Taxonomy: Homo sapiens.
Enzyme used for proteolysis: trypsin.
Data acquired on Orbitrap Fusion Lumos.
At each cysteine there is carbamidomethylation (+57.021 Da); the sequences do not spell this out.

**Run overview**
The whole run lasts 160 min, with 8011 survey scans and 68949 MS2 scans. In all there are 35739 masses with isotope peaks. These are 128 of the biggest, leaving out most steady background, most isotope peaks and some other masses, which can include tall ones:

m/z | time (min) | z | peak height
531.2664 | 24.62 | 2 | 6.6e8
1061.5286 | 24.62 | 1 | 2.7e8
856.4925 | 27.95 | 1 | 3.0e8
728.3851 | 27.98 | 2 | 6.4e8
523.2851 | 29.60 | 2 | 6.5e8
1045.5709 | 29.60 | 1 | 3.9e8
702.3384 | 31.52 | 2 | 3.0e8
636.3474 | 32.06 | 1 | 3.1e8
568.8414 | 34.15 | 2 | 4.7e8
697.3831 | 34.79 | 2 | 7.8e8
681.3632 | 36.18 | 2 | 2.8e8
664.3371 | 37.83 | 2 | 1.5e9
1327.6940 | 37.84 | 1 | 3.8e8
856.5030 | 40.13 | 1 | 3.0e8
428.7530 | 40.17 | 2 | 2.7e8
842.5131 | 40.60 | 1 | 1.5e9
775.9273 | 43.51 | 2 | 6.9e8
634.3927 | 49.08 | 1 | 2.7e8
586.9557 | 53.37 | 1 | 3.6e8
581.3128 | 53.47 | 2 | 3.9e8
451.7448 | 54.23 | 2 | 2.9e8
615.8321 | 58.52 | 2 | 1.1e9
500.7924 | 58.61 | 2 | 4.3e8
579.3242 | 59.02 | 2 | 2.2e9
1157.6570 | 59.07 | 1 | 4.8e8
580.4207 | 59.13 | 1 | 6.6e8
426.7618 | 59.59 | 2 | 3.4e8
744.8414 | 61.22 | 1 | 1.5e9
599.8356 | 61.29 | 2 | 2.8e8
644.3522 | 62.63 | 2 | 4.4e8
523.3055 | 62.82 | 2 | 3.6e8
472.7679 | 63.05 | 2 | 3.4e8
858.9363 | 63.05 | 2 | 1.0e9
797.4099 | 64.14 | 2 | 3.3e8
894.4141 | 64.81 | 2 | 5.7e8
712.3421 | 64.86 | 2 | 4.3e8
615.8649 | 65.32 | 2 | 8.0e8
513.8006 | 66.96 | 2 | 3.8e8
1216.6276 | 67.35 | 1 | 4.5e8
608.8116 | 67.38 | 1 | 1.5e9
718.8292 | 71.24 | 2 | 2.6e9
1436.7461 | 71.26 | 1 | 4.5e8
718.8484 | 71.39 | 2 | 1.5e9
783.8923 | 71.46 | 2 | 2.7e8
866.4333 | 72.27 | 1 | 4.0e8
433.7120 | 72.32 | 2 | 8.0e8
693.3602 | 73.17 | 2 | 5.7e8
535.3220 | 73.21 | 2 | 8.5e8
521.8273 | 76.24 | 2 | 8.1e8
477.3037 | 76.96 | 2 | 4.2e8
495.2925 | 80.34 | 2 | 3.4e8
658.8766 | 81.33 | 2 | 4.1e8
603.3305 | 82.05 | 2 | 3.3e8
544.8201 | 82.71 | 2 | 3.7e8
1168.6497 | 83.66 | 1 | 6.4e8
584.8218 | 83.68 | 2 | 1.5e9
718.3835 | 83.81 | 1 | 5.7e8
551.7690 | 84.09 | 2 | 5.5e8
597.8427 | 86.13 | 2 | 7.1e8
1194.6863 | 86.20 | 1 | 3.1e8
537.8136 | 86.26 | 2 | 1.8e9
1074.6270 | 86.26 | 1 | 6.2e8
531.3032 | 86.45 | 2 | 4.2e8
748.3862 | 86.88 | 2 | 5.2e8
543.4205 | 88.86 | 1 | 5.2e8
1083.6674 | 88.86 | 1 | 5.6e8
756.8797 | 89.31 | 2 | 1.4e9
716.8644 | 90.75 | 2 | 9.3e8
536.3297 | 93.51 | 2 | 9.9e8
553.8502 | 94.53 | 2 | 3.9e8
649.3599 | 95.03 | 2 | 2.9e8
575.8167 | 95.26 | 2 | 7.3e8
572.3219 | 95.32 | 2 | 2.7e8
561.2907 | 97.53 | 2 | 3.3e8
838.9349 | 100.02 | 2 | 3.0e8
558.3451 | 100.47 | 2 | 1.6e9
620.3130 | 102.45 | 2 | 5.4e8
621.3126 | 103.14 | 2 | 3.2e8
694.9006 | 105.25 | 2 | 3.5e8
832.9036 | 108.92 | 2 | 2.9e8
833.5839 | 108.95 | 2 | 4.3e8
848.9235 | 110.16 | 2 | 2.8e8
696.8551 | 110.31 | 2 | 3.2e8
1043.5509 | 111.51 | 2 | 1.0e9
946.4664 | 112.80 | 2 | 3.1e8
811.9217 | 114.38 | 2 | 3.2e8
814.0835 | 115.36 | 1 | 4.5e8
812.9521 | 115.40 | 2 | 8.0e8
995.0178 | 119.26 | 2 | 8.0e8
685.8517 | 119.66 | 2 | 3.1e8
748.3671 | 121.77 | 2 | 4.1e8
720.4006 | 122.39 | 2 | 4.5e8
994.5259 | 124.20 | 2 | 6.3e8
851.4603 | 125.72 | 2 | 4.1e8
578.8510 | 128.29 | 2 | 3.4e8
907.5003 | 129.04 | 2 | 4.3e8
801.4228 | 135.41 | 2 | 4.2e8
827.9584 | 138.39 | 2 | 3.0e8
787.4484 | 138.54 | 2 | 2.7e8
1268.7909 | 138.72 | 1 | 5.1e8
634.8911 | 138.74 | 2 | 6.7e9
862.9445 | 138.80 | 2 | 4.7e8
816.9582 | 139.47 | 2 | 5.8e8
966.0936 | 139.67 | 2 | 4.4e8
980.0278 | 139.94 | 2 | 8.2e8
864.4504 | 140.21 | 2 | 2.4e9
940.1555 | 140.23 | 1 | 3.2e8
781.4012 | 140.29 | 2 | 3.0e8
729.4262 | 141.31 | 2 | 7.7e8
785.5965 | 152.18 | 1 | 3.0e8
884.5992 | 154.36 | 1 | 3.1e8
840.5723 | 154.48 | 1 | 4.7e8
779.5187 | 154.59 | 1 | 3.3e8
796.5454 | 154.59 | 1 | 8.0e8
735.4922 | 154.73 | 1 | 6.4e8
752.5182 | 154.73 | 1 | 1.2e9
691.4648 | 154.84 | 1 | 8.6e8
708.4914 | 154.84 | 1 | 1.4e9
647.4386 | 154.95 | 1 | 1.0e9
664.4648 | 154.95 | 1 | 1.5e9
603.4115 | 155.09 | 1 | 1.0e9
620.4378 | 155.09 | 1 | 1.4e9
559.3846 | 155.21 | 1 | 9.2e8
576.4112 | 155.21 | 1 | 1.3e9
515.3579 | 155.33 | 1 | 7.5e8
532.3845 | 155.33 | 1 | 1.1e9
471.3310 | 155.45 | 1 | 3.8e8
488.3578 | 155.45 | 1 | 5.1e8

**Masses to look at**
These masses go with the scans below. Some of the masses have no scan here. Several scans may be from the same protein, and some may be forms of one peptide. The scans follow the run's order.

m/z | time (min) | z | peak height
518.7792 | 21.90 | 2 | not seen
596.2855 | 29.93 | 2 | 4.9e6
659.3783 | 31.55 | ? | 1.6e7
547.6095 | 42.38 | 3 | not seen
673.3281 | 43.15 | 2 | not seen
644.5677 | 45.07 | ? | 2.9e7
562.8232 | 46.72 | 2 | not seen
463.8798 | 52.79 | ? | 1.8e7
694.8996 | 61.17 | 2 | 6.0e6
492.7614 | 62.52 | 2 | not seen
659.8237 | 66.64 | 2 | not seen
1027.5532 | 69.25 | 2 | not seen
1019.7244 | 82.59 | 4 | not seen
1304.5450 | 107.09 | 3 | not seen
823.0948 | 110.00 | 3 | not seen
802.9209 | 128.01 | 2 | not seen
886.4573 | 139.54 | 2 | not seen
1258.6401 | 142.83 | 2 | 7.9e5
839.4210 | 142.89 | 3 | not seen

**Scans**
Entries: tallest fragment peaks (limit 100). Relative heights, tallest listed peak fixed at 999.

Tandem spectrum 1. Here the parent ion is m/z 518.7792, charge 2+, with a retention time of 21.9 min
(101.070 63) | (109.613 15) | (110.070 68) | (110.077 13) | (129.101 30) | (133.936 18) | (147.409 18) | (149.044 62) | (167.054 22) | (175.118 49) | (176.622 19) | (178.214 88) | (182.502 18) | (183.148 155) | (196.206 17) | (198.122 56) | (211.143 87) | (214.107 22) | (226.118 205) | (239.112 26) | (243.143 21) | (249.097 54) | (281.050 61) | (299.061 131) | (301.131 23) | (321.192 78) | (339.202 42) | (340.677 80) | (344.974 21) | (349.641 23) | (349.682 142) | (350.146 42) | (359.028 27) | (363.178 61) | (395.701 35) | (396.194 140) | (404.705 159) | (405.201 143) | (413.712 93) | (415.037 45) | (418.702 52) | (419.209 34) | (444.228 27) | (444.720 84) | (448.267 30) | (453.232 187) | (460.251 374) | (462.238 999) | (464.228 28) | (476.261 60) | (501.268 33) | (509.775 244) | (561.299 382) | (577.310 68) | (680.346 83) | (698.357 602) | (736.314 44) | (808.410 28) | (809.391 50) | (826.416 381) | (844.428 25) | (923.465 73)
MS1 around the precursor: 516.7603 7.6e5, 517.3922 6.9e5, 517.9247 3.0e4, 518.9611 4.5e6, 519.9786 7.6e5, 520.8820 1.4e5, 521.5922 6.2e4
Leading candidate: LPQHTPTSR
Conf.: very strong, 99%
Close rivals: none in contention
Source protein: Lipase maturation factor 1 (LMF1, Q96S06)
Assigned peaks:
| m/z | ion |
|---|---|
| 101.070 | imm(Q) |
| 110.070 | imm(H) |
| 175.118 | y1 |
| 183.148 | a2 |
| 198.122 | internal PQ-CO |
| 211.143 | b2 |
| 226.118 | internal PQ |
| 239.112 | internal HT |
| 321.192 | b3-H2O |
| 339.202 | b3 |
| 340.677 | y6-H2O^2 |
| 349.682 | y6^2 |
| 363.178 | internal PQH |
| 404.705 | y7-H2O^2 |
| 405.201 | y7-NH3^2 |
| 413.712 | y7^2 |
| 448.267 | a4 |
| 453.232 | y8-H2O^2 |
| 460.251 | y4 |
| 462.238 | y8^2 |
| 464.228 | internal PQHT |
| 476.261 | b4 |
| 509.775 | p-H2O^2 |
| 561.299 | y5 |
| 577.310 | b5 |
| 680.346 | y6-H2O |
| 698.357 | y6 |
| 808.410 | y7-H2O |
| 809.391 | y7-NH3 |
| 826.416 | y7 |
| 844.428 | b8-H2O |
| 923.465 | y8 |

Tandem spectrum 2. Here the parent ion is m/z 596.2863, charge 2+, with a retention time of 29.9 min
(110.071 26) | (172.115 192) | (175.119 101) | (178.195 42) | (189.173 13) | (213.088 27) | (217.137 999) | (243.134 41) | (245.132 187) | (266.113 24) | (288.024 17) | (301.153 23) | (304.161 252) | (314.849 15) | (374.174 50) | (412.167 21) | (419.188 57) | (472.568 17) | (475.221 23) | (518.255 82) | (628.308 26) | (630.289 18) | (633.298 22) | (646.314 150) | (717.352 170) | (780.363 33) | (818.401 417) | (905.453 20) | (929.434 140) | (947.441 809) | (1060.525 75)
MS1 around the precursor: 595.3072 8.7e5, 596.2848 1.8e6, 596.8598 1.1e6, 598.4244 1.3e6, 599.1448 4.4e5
Leading candidate: MIETAQVDER
Conf.: very strong, 99%
Close rivals: none in contention
Source protein: Ras-related protein Rab-21 (RAB21, Q9UL25)
Assigned peaks:
| m/z | ion |
|---|---|
| 175.119 | y1 |
| 217.137 | a2 |
| 243.134 | internal IE |
| 245.132 | b2 |
| 304.161 | y2 |
| 374.174 | b3 |
| 419.188 | y3 |
| 475.221 | b4 |
| 518.255 | y4 |
| 628.308 | y5-H2O |
| 646.314 | y5 |
| 717.352 | y6 |
| 818.401 | y7 |
| 929.434 | y8-H2O |
| 947.441 | y8 |
| 1060.525 | y9 |

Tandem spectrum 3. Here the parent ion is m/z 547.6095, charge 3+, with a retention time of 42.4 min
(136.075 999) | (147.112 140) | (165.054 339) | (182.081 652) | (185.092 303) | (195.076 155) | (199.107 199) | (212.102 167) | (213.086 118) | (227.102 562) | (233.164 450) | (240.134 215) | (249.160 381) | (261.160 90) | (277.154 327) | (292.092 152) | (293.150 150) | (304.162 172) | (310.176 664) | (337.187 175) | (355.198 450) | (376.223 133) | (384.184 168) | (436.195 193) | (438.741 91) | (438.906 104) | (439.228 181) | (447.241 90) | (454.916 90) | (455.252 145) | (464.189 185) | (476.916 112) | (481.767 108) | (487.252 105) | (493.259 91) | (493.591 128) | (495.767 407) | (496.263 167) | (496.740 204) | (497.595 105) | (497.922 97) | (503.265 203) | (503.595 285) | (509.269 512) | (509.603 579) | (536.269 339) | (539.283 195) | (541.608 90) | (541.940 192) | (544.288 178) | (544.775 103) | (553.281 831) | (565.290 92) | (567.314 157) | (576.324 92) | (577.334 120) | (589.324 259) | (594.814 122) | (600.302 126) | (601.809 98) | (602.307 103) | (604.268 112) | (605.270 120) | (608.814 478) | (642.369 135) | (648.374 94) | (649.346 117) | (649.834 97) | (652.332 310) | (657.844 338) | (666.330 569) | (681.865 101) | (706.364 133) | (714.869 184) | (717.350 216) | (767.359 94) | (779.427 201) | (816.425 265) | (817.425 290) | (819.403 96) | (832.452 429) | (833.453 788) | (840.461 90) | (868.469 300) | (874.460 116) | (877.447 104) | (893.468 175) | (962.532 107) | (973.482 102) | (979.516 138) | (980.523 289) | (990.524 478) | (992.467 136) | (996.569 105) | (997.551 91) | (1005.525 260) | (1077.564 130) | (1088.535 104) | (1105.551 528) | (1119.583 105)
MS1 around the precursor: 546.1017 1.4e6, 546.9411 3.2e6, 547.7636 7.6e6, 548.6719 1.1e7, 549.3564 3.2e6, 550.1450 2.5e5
Leading candidate: DPNHFRPAGLPEKY
Conf.: very strong, 99%
Close rivals: none in contention
Source protein: Serum amyloid A-1 protein (SAA1, P0DJI8) (or a close relative)
Assigned peaks:
| m/z | ion |
|---|---|
| 136.075 | imm(Y) |
| 182.081 | y1 |
| 185.092 | a2 |
| 195.076 | b2-H2O |
| 213.086 | b2 |
| 293.150 | y2-NH3 |
| 310.176 | y2 |
| 337.187 | internal PEK-H2O |
| 355.198 | internal PEK |
| 384.184 | b6^2 |
| 436.195 | a4 |
| 438.906 | y11^3 |
| 464.189 | b4 |
| 476.916 | y12^3 |
| 496.740 | b9^2 |
| 509.269 | y13^3 |
| 509.603 | y13^3 13C |
| 536.269 | y4 |
| 541.608 | p-H2O^3 |
| 541.940 | p-NH3^3 |
| 544.775 | b10-NH3^2 |
| 553.281 | b10^2 |
| 589.324 | y10^2 |
| 601.809 | b11^2 |
| 602.307 | b11^2 13C |
| 649.346 | y5 |
| 652.332 | internal PNHFR |
| 657.844 | y11^2 |
| 666.330 | b12^2 |
| 706.364 | y6 |
| 714.869 | y12^2 |
| 767.359 | b6 |
| 874.460 | y8 |
| 992.467 | b9 |
| 1088.535 | b10-NH3 |
| 1105.551 | b10 |

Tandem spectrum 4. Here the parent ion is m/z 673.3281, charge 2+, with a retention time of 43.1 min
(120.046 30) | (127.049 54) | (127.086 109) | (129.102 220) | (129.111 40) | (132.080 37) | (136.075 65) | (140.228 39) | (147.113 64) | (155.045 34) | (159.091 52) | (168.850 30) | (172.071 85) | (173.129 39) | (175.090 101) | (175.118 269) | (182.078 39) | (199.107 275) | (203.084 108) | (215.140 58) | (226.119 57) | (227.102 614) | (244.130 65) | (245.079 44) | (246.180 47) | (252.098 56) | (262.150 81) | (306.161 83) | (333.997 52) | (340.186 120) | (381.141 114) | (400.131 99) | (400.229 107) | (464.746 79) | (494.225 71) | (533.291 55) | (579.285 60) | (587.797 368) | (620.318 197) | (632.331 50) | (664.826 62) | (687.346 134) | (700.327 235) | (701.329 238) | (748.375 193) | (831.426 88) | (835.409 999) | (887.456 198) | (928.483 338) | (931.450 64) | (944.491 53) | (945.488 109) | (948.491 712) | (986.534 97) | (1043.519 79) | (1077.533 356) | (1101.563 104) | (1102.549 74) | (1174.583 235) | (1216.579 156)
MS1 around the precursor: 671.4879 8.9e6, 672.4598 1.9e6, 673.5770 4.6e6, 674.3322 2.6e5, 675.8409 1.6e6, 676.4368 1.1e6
Leading candidate: GNPELSQSNLMR
Conf.: very strong, 99%
Close rivals: none in contention
Source protein: Iron-sulfur cluster transfer protein NUBPL (NUBPL, Q8TB37)
Assigned peaks:
| m/z | ion |
|---|---|
| 155.045 | b2-NH3 |
| 172.071 | b2 |
| 175.118 | y1 |
| 199.107 | internal PE-CO |
| 227.102 | internal PE |
| 252.098 | b3-NH3 |
| 306.161 | y2 |
| 340.186 | internal PEL |
| 381.141 | b4-NH3 |
| 494.225 | b5-NH3 |
| 579.285 | y10-NH3^2 |
| 587.797 | y10^2 |
| 620.318 | y5 |
| 748.375 | y6 |
| 835.409 | y7 |
| 948.491 | y8 |
| 1077.533 | y9 |
| 1174.583 | y10 |

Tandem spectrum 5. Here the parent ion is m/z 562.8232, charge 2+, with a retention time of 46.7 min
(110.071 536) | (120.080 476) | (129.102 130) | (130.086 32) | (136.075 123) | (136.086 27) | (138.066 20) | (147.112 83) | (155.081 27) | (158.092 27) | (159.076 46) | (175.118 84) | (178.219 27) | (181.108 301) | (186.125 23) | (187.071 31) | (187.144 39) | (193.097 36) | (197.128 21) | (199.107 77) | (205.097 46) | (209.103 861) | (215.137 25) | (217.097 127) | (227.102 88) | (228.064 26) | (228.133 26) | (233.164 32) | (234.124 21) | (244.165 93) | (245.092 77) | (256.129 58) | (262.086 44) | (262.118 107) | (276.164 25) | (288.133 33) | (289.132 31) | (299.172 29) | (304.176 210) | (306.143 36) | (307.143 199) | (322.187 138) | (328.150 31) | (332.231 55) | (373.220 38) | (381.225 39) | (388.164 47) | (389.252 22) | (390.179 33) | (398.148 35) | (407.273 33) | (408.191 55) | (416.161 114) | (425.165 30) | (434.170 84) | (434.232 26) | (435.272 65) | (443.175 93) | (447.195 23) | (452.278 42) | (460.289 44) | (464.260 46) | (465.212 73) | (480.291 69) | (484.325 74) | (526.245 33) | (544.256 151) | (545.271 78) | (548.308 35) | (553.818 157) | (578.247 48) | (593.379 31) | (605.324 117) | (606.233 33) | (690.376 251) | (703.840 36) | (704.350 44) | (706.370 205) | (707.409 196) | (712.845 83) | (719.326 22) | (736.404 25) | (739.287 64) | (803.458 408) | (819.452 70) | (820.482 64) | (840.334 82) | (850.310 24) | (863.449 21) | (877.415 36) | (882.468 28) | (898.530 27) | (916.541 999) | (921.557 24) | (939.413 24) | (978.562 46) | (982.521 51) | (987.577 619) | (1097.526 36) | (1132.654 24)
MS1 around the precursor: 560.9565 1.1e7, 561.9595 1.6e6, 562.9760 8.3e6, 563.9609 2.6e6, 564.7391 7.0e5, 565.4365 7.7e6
Leading candidate: HALLETALTR
Conf.: very strong, 99%
Close rivals: none in contention
Source protein: Sideroflexin-5 (SFXN5, Q8TD22)
Assigned peaks:
| m/z | ion |
|---|---|
| 110.071 | imm(H) |
| 158.092 | y1-NH3 |
| 175.118 | y1 |
| 181.108 | a2 |
| 187.144 | internal LT-CO |
| 197.128 | internal LT-H2O |
| 209.103 | b2 |
| 215.137 | internal LT |
| 276.164 | y2 |
| 304.176 | b3-H2O |
| 322.187 | b3 |
| 389.252 | y3 |
| 407.273 | a4 |
| 435.272 | b4 |
| 460.289 | y4 |
| 553.818 | p-H2O^2 |
| 690.376 | y6 |
| 736.404 | b7 |
| 803.458 | y7 |
| 898.530 | y8-H2O |
| 916.541 | y8 |
| 987.577 | y9 |
Likely co-fragmented peptide: FNPETDYLTGTDGKK (3+), giving y1 147.112, b2 262.118, y3 332.231, y6 605.324, y7 706.370, y8 819.452, y9 982.521

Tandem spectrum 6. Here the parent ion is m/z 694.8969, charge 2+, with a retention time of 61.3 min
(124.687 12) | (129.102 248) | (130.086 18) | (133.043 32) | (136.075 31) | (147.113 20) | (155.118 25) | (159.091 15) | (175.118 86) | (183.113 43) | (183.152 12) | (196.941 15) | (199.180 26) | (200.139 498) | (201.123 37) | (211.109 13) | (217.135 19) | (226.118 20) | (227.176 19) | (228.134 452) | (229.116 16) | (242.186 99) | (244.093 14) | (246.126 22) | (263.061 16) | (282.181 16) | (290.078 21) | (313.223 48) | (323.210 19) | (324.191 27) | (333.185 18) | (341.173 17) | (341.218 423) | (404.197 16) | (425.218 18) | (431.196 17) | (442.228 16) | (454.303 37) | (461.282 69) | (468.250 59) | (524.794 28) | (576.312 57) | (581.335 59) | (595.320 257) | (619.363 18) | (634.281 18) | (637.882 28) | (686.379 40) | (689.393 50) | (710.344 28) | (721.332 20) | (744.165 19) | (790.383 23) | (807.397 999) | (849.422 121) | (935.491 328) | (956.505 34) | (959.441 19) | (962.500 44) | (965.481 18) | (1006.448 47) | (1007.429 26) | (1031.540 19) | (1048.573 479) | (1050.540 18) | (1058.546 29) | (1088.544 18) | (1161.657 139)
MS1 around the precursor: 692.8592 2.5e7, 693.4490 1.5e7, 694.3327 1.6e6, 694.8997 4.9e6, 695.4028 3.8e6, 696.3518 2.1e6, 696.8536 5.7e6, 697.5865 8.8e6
Leading candidate: NLILKPDGSLYR
Conf.: very strong, 99%
Close rivals: none in contention
Source protein: Regulator of G-protein signaling 9 (RGS9, O75916)
Assigned peaks:
| m/z | ion |
|---|---|
| 136.075 | imm(Y) |
| 175.118 | y1 |
| 183.113 | internal SL-H2O |
| 199.180 | internal LI-CO |
| 200.139 | a2 |
| 201.123 | internal SL |
| 211.109 | b2-NH3 |
| 227.176 | internal LI |
| 228.134 | b2 |
| 242.186 | internal LK |
| 313.223 | a3 |
| 323.210 | b3-H2O |
| 324.191 | b3-NH3 |
| 341.218 | b3 |
| 454.303 | b4 |
| 468.250 | y8^2 |
| 524.794 | y9^2 |
| 581.335 | y10^2 |
| 595.320 | y5 |
| 637.882 | y11^2 |
| 686.379 | p-NH3^2 |
| 710.344 | y6 |
| 807.397 | y7 |
| 935.491 | y8 |
| 1031.540 | y9-NH3 |
| 1048.573 | y9 |
| 1161.657 | y10 |

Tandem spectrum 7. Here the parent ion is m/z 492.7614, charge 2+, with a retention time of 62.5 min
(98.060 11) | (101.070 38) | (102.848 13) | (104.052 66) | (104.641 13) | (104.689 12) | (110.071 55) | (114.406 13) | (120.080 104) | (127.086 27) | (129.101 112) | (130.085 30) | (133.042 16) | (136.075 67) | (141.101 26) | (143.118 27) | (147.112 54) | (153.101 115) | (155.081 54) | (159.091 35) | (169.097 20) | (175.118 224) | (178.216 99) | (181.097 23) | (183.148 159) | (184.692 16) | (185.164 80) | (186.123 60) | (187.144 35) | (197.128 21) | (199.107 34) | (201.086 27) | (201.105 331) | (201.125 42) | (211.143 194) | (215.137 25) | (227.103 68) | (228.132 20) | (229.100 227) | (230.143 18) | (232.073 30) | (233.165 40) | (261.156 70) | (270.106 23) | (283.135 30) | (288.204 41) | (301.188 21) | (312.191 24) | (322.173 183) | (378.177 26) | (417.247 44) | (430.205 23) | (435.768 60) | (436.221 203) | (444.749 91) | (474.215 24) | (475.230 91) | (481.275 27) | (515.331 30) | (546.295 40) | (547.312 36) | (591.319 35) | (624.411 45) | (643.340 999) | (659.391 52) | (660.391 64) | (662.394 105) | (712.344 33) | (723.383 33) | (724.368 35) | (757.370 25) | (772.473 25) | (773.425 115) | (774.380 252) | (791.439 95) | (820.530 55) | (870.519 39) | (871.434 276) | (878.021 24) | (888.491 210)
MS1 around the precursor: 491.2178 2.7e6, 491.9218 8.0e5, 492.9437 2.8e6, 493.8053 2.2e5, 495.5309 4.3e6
Leading candidate: IPMPELER
Conf.: very strong, 99%
Close rivals: none in contention
Source protein: Phosphatidylcholine:ceramide cholinephosphotransferase 1 (SGMS1, Q86VZ5)
Assigned peaks:
| m/z | ion |
|---|---|
| 104.052 | imm(M) |
| 175.118 | y1 |
| 183.148 | a2 |
| 199.107 | internal PE-CO |
| 201.105 | internal PM-CO |
| 211.143 | b2 |
| 227.103 | internal PE |
| 229.100 | internal PM |
| 322.173 | y5^2 |
| 417.247 | y3 |
| 436.221 | y7^2 |
| 643.340 | y5 |
| 774.380 | y6 |
| 871.434 | y7 |

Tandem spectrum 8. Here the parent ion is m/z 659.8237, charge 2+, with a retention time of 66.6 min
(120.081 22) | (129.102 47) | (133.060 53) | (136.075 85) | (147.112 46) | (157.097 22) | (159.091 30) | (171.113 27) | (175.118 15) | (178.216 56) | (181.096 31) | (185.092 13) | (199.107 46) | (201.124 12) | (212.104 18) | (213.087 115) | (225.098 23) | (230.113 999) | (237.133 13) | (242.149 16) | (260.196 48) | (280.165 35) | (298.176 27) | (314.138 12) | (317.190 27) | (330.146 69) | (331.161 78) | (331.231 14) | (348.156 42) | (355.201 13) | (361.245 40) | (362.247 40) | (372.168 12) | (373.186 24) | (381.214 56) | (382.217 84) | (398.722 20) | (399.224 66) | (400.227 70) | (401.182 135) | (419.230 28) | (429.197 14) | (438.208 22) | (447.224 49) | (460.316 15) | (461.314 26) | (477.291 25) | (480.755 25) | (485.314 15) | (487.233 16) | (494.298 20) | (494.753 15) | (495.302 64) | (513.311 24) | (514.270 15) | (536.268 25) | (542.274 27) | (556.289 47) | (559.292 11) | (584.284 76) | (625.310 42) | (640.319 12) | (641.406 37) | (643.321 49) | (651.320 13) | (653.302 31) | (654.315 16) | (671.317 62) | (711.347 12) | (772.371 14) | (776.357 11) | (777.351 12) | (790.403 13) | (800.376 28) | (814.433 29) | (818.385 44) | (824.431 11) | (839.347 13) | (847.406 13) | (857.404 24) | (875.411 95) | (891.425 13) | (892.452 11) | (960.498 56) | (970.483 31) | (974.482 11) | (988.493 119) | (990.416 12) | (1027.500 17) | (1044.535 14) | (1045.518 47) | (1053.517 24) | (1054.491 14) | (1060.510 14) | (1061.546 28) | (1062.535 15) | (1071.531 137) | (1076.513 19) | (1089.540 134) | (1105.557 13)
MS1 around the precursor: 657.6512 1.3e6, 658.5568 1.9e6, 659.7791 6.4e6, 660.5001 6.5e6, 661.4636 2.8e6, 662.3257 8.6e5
Leading candidate: no confident match

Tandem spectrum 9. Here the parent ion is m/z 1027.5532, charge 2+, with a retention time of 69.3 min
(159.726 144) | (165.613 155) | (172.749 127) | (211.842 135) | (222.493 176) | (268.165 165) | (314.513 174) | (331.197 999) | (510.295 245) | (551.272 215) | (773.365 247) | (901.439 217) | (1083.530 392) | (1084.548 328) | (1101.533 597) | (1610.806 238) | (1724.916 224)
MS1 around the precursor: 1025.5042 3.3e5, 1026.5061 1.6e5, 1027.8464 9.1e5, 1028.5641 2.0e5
Leading candidate: HALDAHQQSIPAVLEIPSK
Conf.: strong, 90%
Close rivals: none in contention
Source protein: V-type proton ATPase subunit F (ATP6V1F, Q16864)
Assigned peaks:
| m/z | ion |
|---|---|
| 268.165 | internal PAV |
| 331.197 | y3 |
| 551.272 | b10^2 |
| 773.365 | b7 |
| 901.439 | b8 |
| 1083.530 | b10-H2O |
| 1101.533 | b10 |
| 1610.806 | b15 |

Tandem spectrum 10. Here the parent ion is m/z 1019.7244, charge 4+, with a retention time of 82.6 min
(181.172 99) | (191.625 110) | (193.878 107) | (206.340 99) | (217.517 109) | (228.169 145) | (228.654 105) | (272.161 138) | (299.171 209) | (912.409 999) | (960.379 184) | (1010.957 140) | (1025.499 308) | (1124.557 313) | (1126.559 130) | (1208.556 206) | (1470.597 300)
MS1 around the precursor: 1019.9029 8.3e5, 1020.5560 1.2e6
Leading candidate: SALRAGN(+0.98)DSAMADGEGYRNPTEVQMSQLVLPCHTNQR with an M+1 precursor
Conf.: very weak, 25%
Close rivals: SALRAGNDSAMADGEGYRN(+0.98)PTEVQMSQLVLPCHTNQR with an M+1 precursor - very weak, 20%; SALRAGNDSAMADGEGYRNPTEVQ(+0.98)MSQLVLPCHTNQR with an M+1 precursor - very weak, 5%; SALRAGNDSAMADGEGYRNPTEVQMSQ(+0.98)LVLPCHTNQR with an M+1 precursor - very weak, 5%
Source protein: Acyl-coenzyme A thioesterase 11 (ACOT11, Q8WXI4), if the peptide is right
Assigned peaks for the leading candidate:
| m/z | ion |
|---|---|
| 272.161 | b3 |
| 912.409 | y7 |
| 1025.499 | y8 |
| 1124.557 | y9 |
| 1126.559 | y19^2 |

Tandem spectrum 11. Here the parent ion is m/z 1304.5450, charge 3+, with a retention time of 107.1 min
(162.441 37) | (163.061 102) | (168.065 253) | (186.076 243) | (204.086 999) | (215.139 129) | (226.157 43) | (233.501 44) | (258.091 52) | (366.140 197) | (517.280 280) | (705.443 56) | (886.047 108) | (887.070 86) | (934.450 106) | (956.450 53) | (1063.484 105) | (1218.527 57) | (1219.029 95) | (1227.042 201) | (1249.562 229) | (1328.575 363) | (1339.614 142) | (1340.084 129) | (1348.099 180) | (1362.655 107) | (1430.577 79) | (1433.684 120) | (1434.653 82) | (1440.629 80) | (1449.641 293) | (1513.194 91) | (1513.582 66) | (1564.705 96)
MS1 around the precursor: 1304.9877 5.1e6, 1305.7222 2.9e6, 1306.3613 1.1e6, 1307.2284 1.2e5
Leading candidate: ELPGVCN(+1216.42)ETMMALWEECKPCLK
Conf.: strong, 90%
Close rivals: none in contention
Source protein: Clusterin (CLU, P10909)
Assigned peaks:
| m/z | ion |
|---|---|
| 168.065 | HexNAc-2H2O oxonium |
| 186.076 | HexNAc-H2O oxonium |
| 204.086 | HexNAc oxonium |
| 215.139 | a2 |
| 258.091 | internal PC |
| 366.140 | HexHexNAc oxonium |
| 517.280 | y4 |
| 934.450 | y7 |
| 1063.484 | y8 |
| 1218.527 | b20^2 |
| 1219.029 | b20^2 13C |
| 1227.042 | y20^2 |
| 1249.562 | y9 |
| 1348.099 | Y0^2 |
| 1362.655 | y10 |
| 1433.684 | y11 |
| 1449.641 | Y1^2 |
| 1564.705 | y12 |

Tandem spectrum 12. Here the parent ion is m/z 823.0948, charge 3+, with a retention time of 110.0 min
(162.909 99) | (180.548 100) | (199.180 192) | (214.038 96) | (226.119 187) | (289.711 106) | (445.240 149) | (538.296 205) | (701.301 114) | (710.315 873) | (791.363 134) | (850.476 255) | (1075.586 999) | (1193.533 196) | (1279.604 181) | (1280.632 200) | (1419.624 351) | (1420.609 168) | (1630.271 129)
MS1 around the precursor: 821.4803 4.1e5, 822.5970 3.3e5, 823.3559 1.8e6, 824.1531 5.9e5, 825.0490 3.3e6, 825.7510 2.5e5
Leading candidate: EGPMIHSGSVVGAGLPQFQSISLR
Conf.: weak, 60%
Close rivals: none in contention
Source protein: H(+)/Cl(-) exchange transporter 6 (CLCN6, P51797), if the peptide is right
Assigned peaks:
| m/z | ion |
|---|---|
| 538.296 | y9^2 |
| 791.363 | b8-H2O |
| 850.476 | y7 |
| 1075.586 | y9 |
| 1279.604 | b14 |

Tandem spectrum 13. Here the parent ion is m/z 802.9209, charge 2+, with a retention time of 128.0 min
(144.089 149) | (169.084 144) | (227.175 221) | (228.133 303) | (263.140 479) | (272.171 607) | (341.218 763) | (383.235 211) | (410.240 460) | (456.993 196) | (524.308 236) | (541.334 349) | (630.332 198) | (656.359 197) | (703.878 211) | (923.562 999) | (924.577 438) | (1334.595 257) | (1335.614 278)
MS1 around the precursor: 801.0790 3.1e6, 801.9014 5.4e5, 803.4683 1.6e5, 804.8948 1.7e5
Leading candidate: LLNSIDVDREQFR
Conf.: strong, 90%
Close rivals: none in contention
Source protein: Myosin-13 (MYH13, Q9UKX3)
Assigned peaks:
| m/z | ion |
|---|---|
| 227.175 | b2 |
| 341.218 | b3 |
| 410.240 | b4-H2O |
| 524.308 | b5-NH3 |
| 541.334 | b5 |
| 656.359 | b6 |

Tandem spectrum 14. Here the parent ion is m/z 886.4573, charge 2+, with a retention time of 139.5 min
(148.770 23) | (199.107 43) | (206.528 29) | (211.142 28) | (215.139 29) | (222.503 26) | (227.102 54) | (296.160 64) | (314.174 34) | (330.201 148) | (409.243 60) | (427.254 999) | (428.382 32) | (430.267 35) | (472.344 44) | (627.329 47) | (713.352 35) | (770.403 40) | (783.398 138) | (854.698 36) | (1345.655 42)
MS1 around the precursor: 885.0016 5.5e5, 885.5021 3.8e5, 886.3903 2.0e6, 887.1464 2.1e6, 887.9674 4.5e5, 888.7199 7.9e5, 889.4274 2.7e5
Leading candidate: GAAPESSLITFEAAPPTL
Conf.: weak, 60%
Close rivals: none in contention
Source protein: Transmembrane protein 115 (TMEM115, Q12893), if the peptide is right
Assigned peaks:
| m/z | ion |
|---|---|
| 199.107 | internal PT |
| 215.139 | y2-H2O |
| 227.102 | internal PE |
| 296.160 | internal PPT |
| 330.201 | y3 |
| 409.243 | y4-H2O |
| 427.254 | y4 |
| 713.352 | b8 |
| 1345.655 | b14 |

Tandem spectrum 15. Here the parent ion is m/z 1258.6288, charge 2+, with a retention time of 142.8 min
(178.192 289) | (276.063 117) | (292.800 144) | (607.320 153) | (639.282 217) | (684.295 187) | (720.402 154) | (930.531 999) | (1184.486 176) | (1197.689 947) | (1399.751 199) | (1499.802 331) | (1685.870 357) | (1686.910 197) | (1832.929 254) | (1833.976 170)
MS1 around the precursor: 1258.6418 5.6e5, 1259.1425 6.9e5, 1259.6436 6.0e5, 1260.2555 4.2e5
Leading candidate: YGSYNVFWTSNPGLPLLTEMVK
Conf.: strong, 90%
Close rivals: none in contention
Source protein: Mannosyl-oligosaccharide glucosidase (MOGS, Q13724)
Assigned peaks:
| m/z | ion |
|---|---|
| 607.320 | y5 |
| 684.295 | b6 |
| 720.402 | y6 |
| 930.531 | y8 |
| 1197.689 | y11 |
| 1499.802 | y14 |
| 1685.870 | y15 |
| 1832.929 | y16 |

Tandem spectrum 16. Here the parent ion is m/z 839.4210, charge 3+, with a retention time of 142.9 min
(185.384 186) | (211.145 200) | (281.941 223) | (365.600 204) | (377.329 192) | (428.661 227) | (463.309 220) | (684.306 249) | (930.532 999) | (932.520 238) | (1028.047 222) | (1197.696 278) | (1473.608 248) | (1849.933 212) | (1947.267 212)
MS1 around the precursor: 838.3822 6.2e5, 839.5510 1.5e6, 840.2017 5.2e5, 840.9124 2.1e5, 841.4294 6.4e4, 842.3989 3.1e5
The same neutral mass as scan 15, in a different charge state and at about the same time. Recurring here: scan 15's b6, y8 and y11.
Leading candidate: YGSYNVFWTSNPGLPLLTEMVK
Conf.: weak, 60%
Close rivals: none in contention
Source protein: Mannosyl-oligosaccharide glucosidase (MOGS, Q13724), if the peptide is right
Assigned peaks:
| m/z | ion |
|---|---|
| 684.306 | b6 |
| 930.532 | y8 |
| 1197.696 | y11 |

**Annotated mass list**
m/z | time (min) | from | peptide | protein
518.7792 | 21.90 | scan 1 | LPQHTPTSR | LMF1
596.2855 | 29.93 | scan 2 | MIETAQVDER | RAB21
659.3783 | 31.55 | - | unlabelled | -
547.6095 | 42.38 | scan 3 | DPNHFRPAGLPEKY | SAA1 (or a close relative)
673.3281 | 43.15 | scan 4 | GNPELSQSNLMR | NUBPL
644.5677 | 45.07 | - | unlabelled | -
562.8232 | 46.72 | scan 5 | HALLETALTR | SFXN5
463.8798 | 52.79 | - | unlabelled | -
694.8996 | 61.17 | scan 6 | NLILKPDGSLYR | RGS9
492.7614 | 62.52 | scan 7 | IPMPELER | SGMS1
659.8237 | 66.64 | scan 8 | unlabelled | -
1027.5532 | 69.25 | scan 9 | HALDAHQQSIPAVLEIPSK | ATP6V1F
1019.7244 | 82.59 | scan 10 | SALRAGN(+0.98)DSAMADGEGYRNPTEVQMSQLVLPCHTNQR with an M+1 precursor (only a guess) | ACOT11, if the peptide is right
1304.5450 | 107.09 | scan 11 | ELPGVCN(+1216.42)ETMMALWEECKPCLK | CLU
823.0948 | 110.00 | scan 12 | EGPMIHSGSVVGAGLPQFQSISLR (uncertain) | CLCN6, if the peptide is right
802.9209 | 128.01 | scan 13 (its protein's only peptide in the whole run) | LLNSIDVDREQFR | MYH13 (rests on one peptide)
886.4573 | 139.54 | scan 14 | GAAPESSLITFEAAPPTL (uncertain) | TMEM115, if the peptide is right
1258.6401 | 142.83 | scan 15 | YGSYNVFWTSNPGLPLLTEMVK | MOGS
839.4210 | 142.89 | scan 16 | YGSYNVFWTSNPGLPLLTEMVK (uncertain) | MOGS, if the peptide is right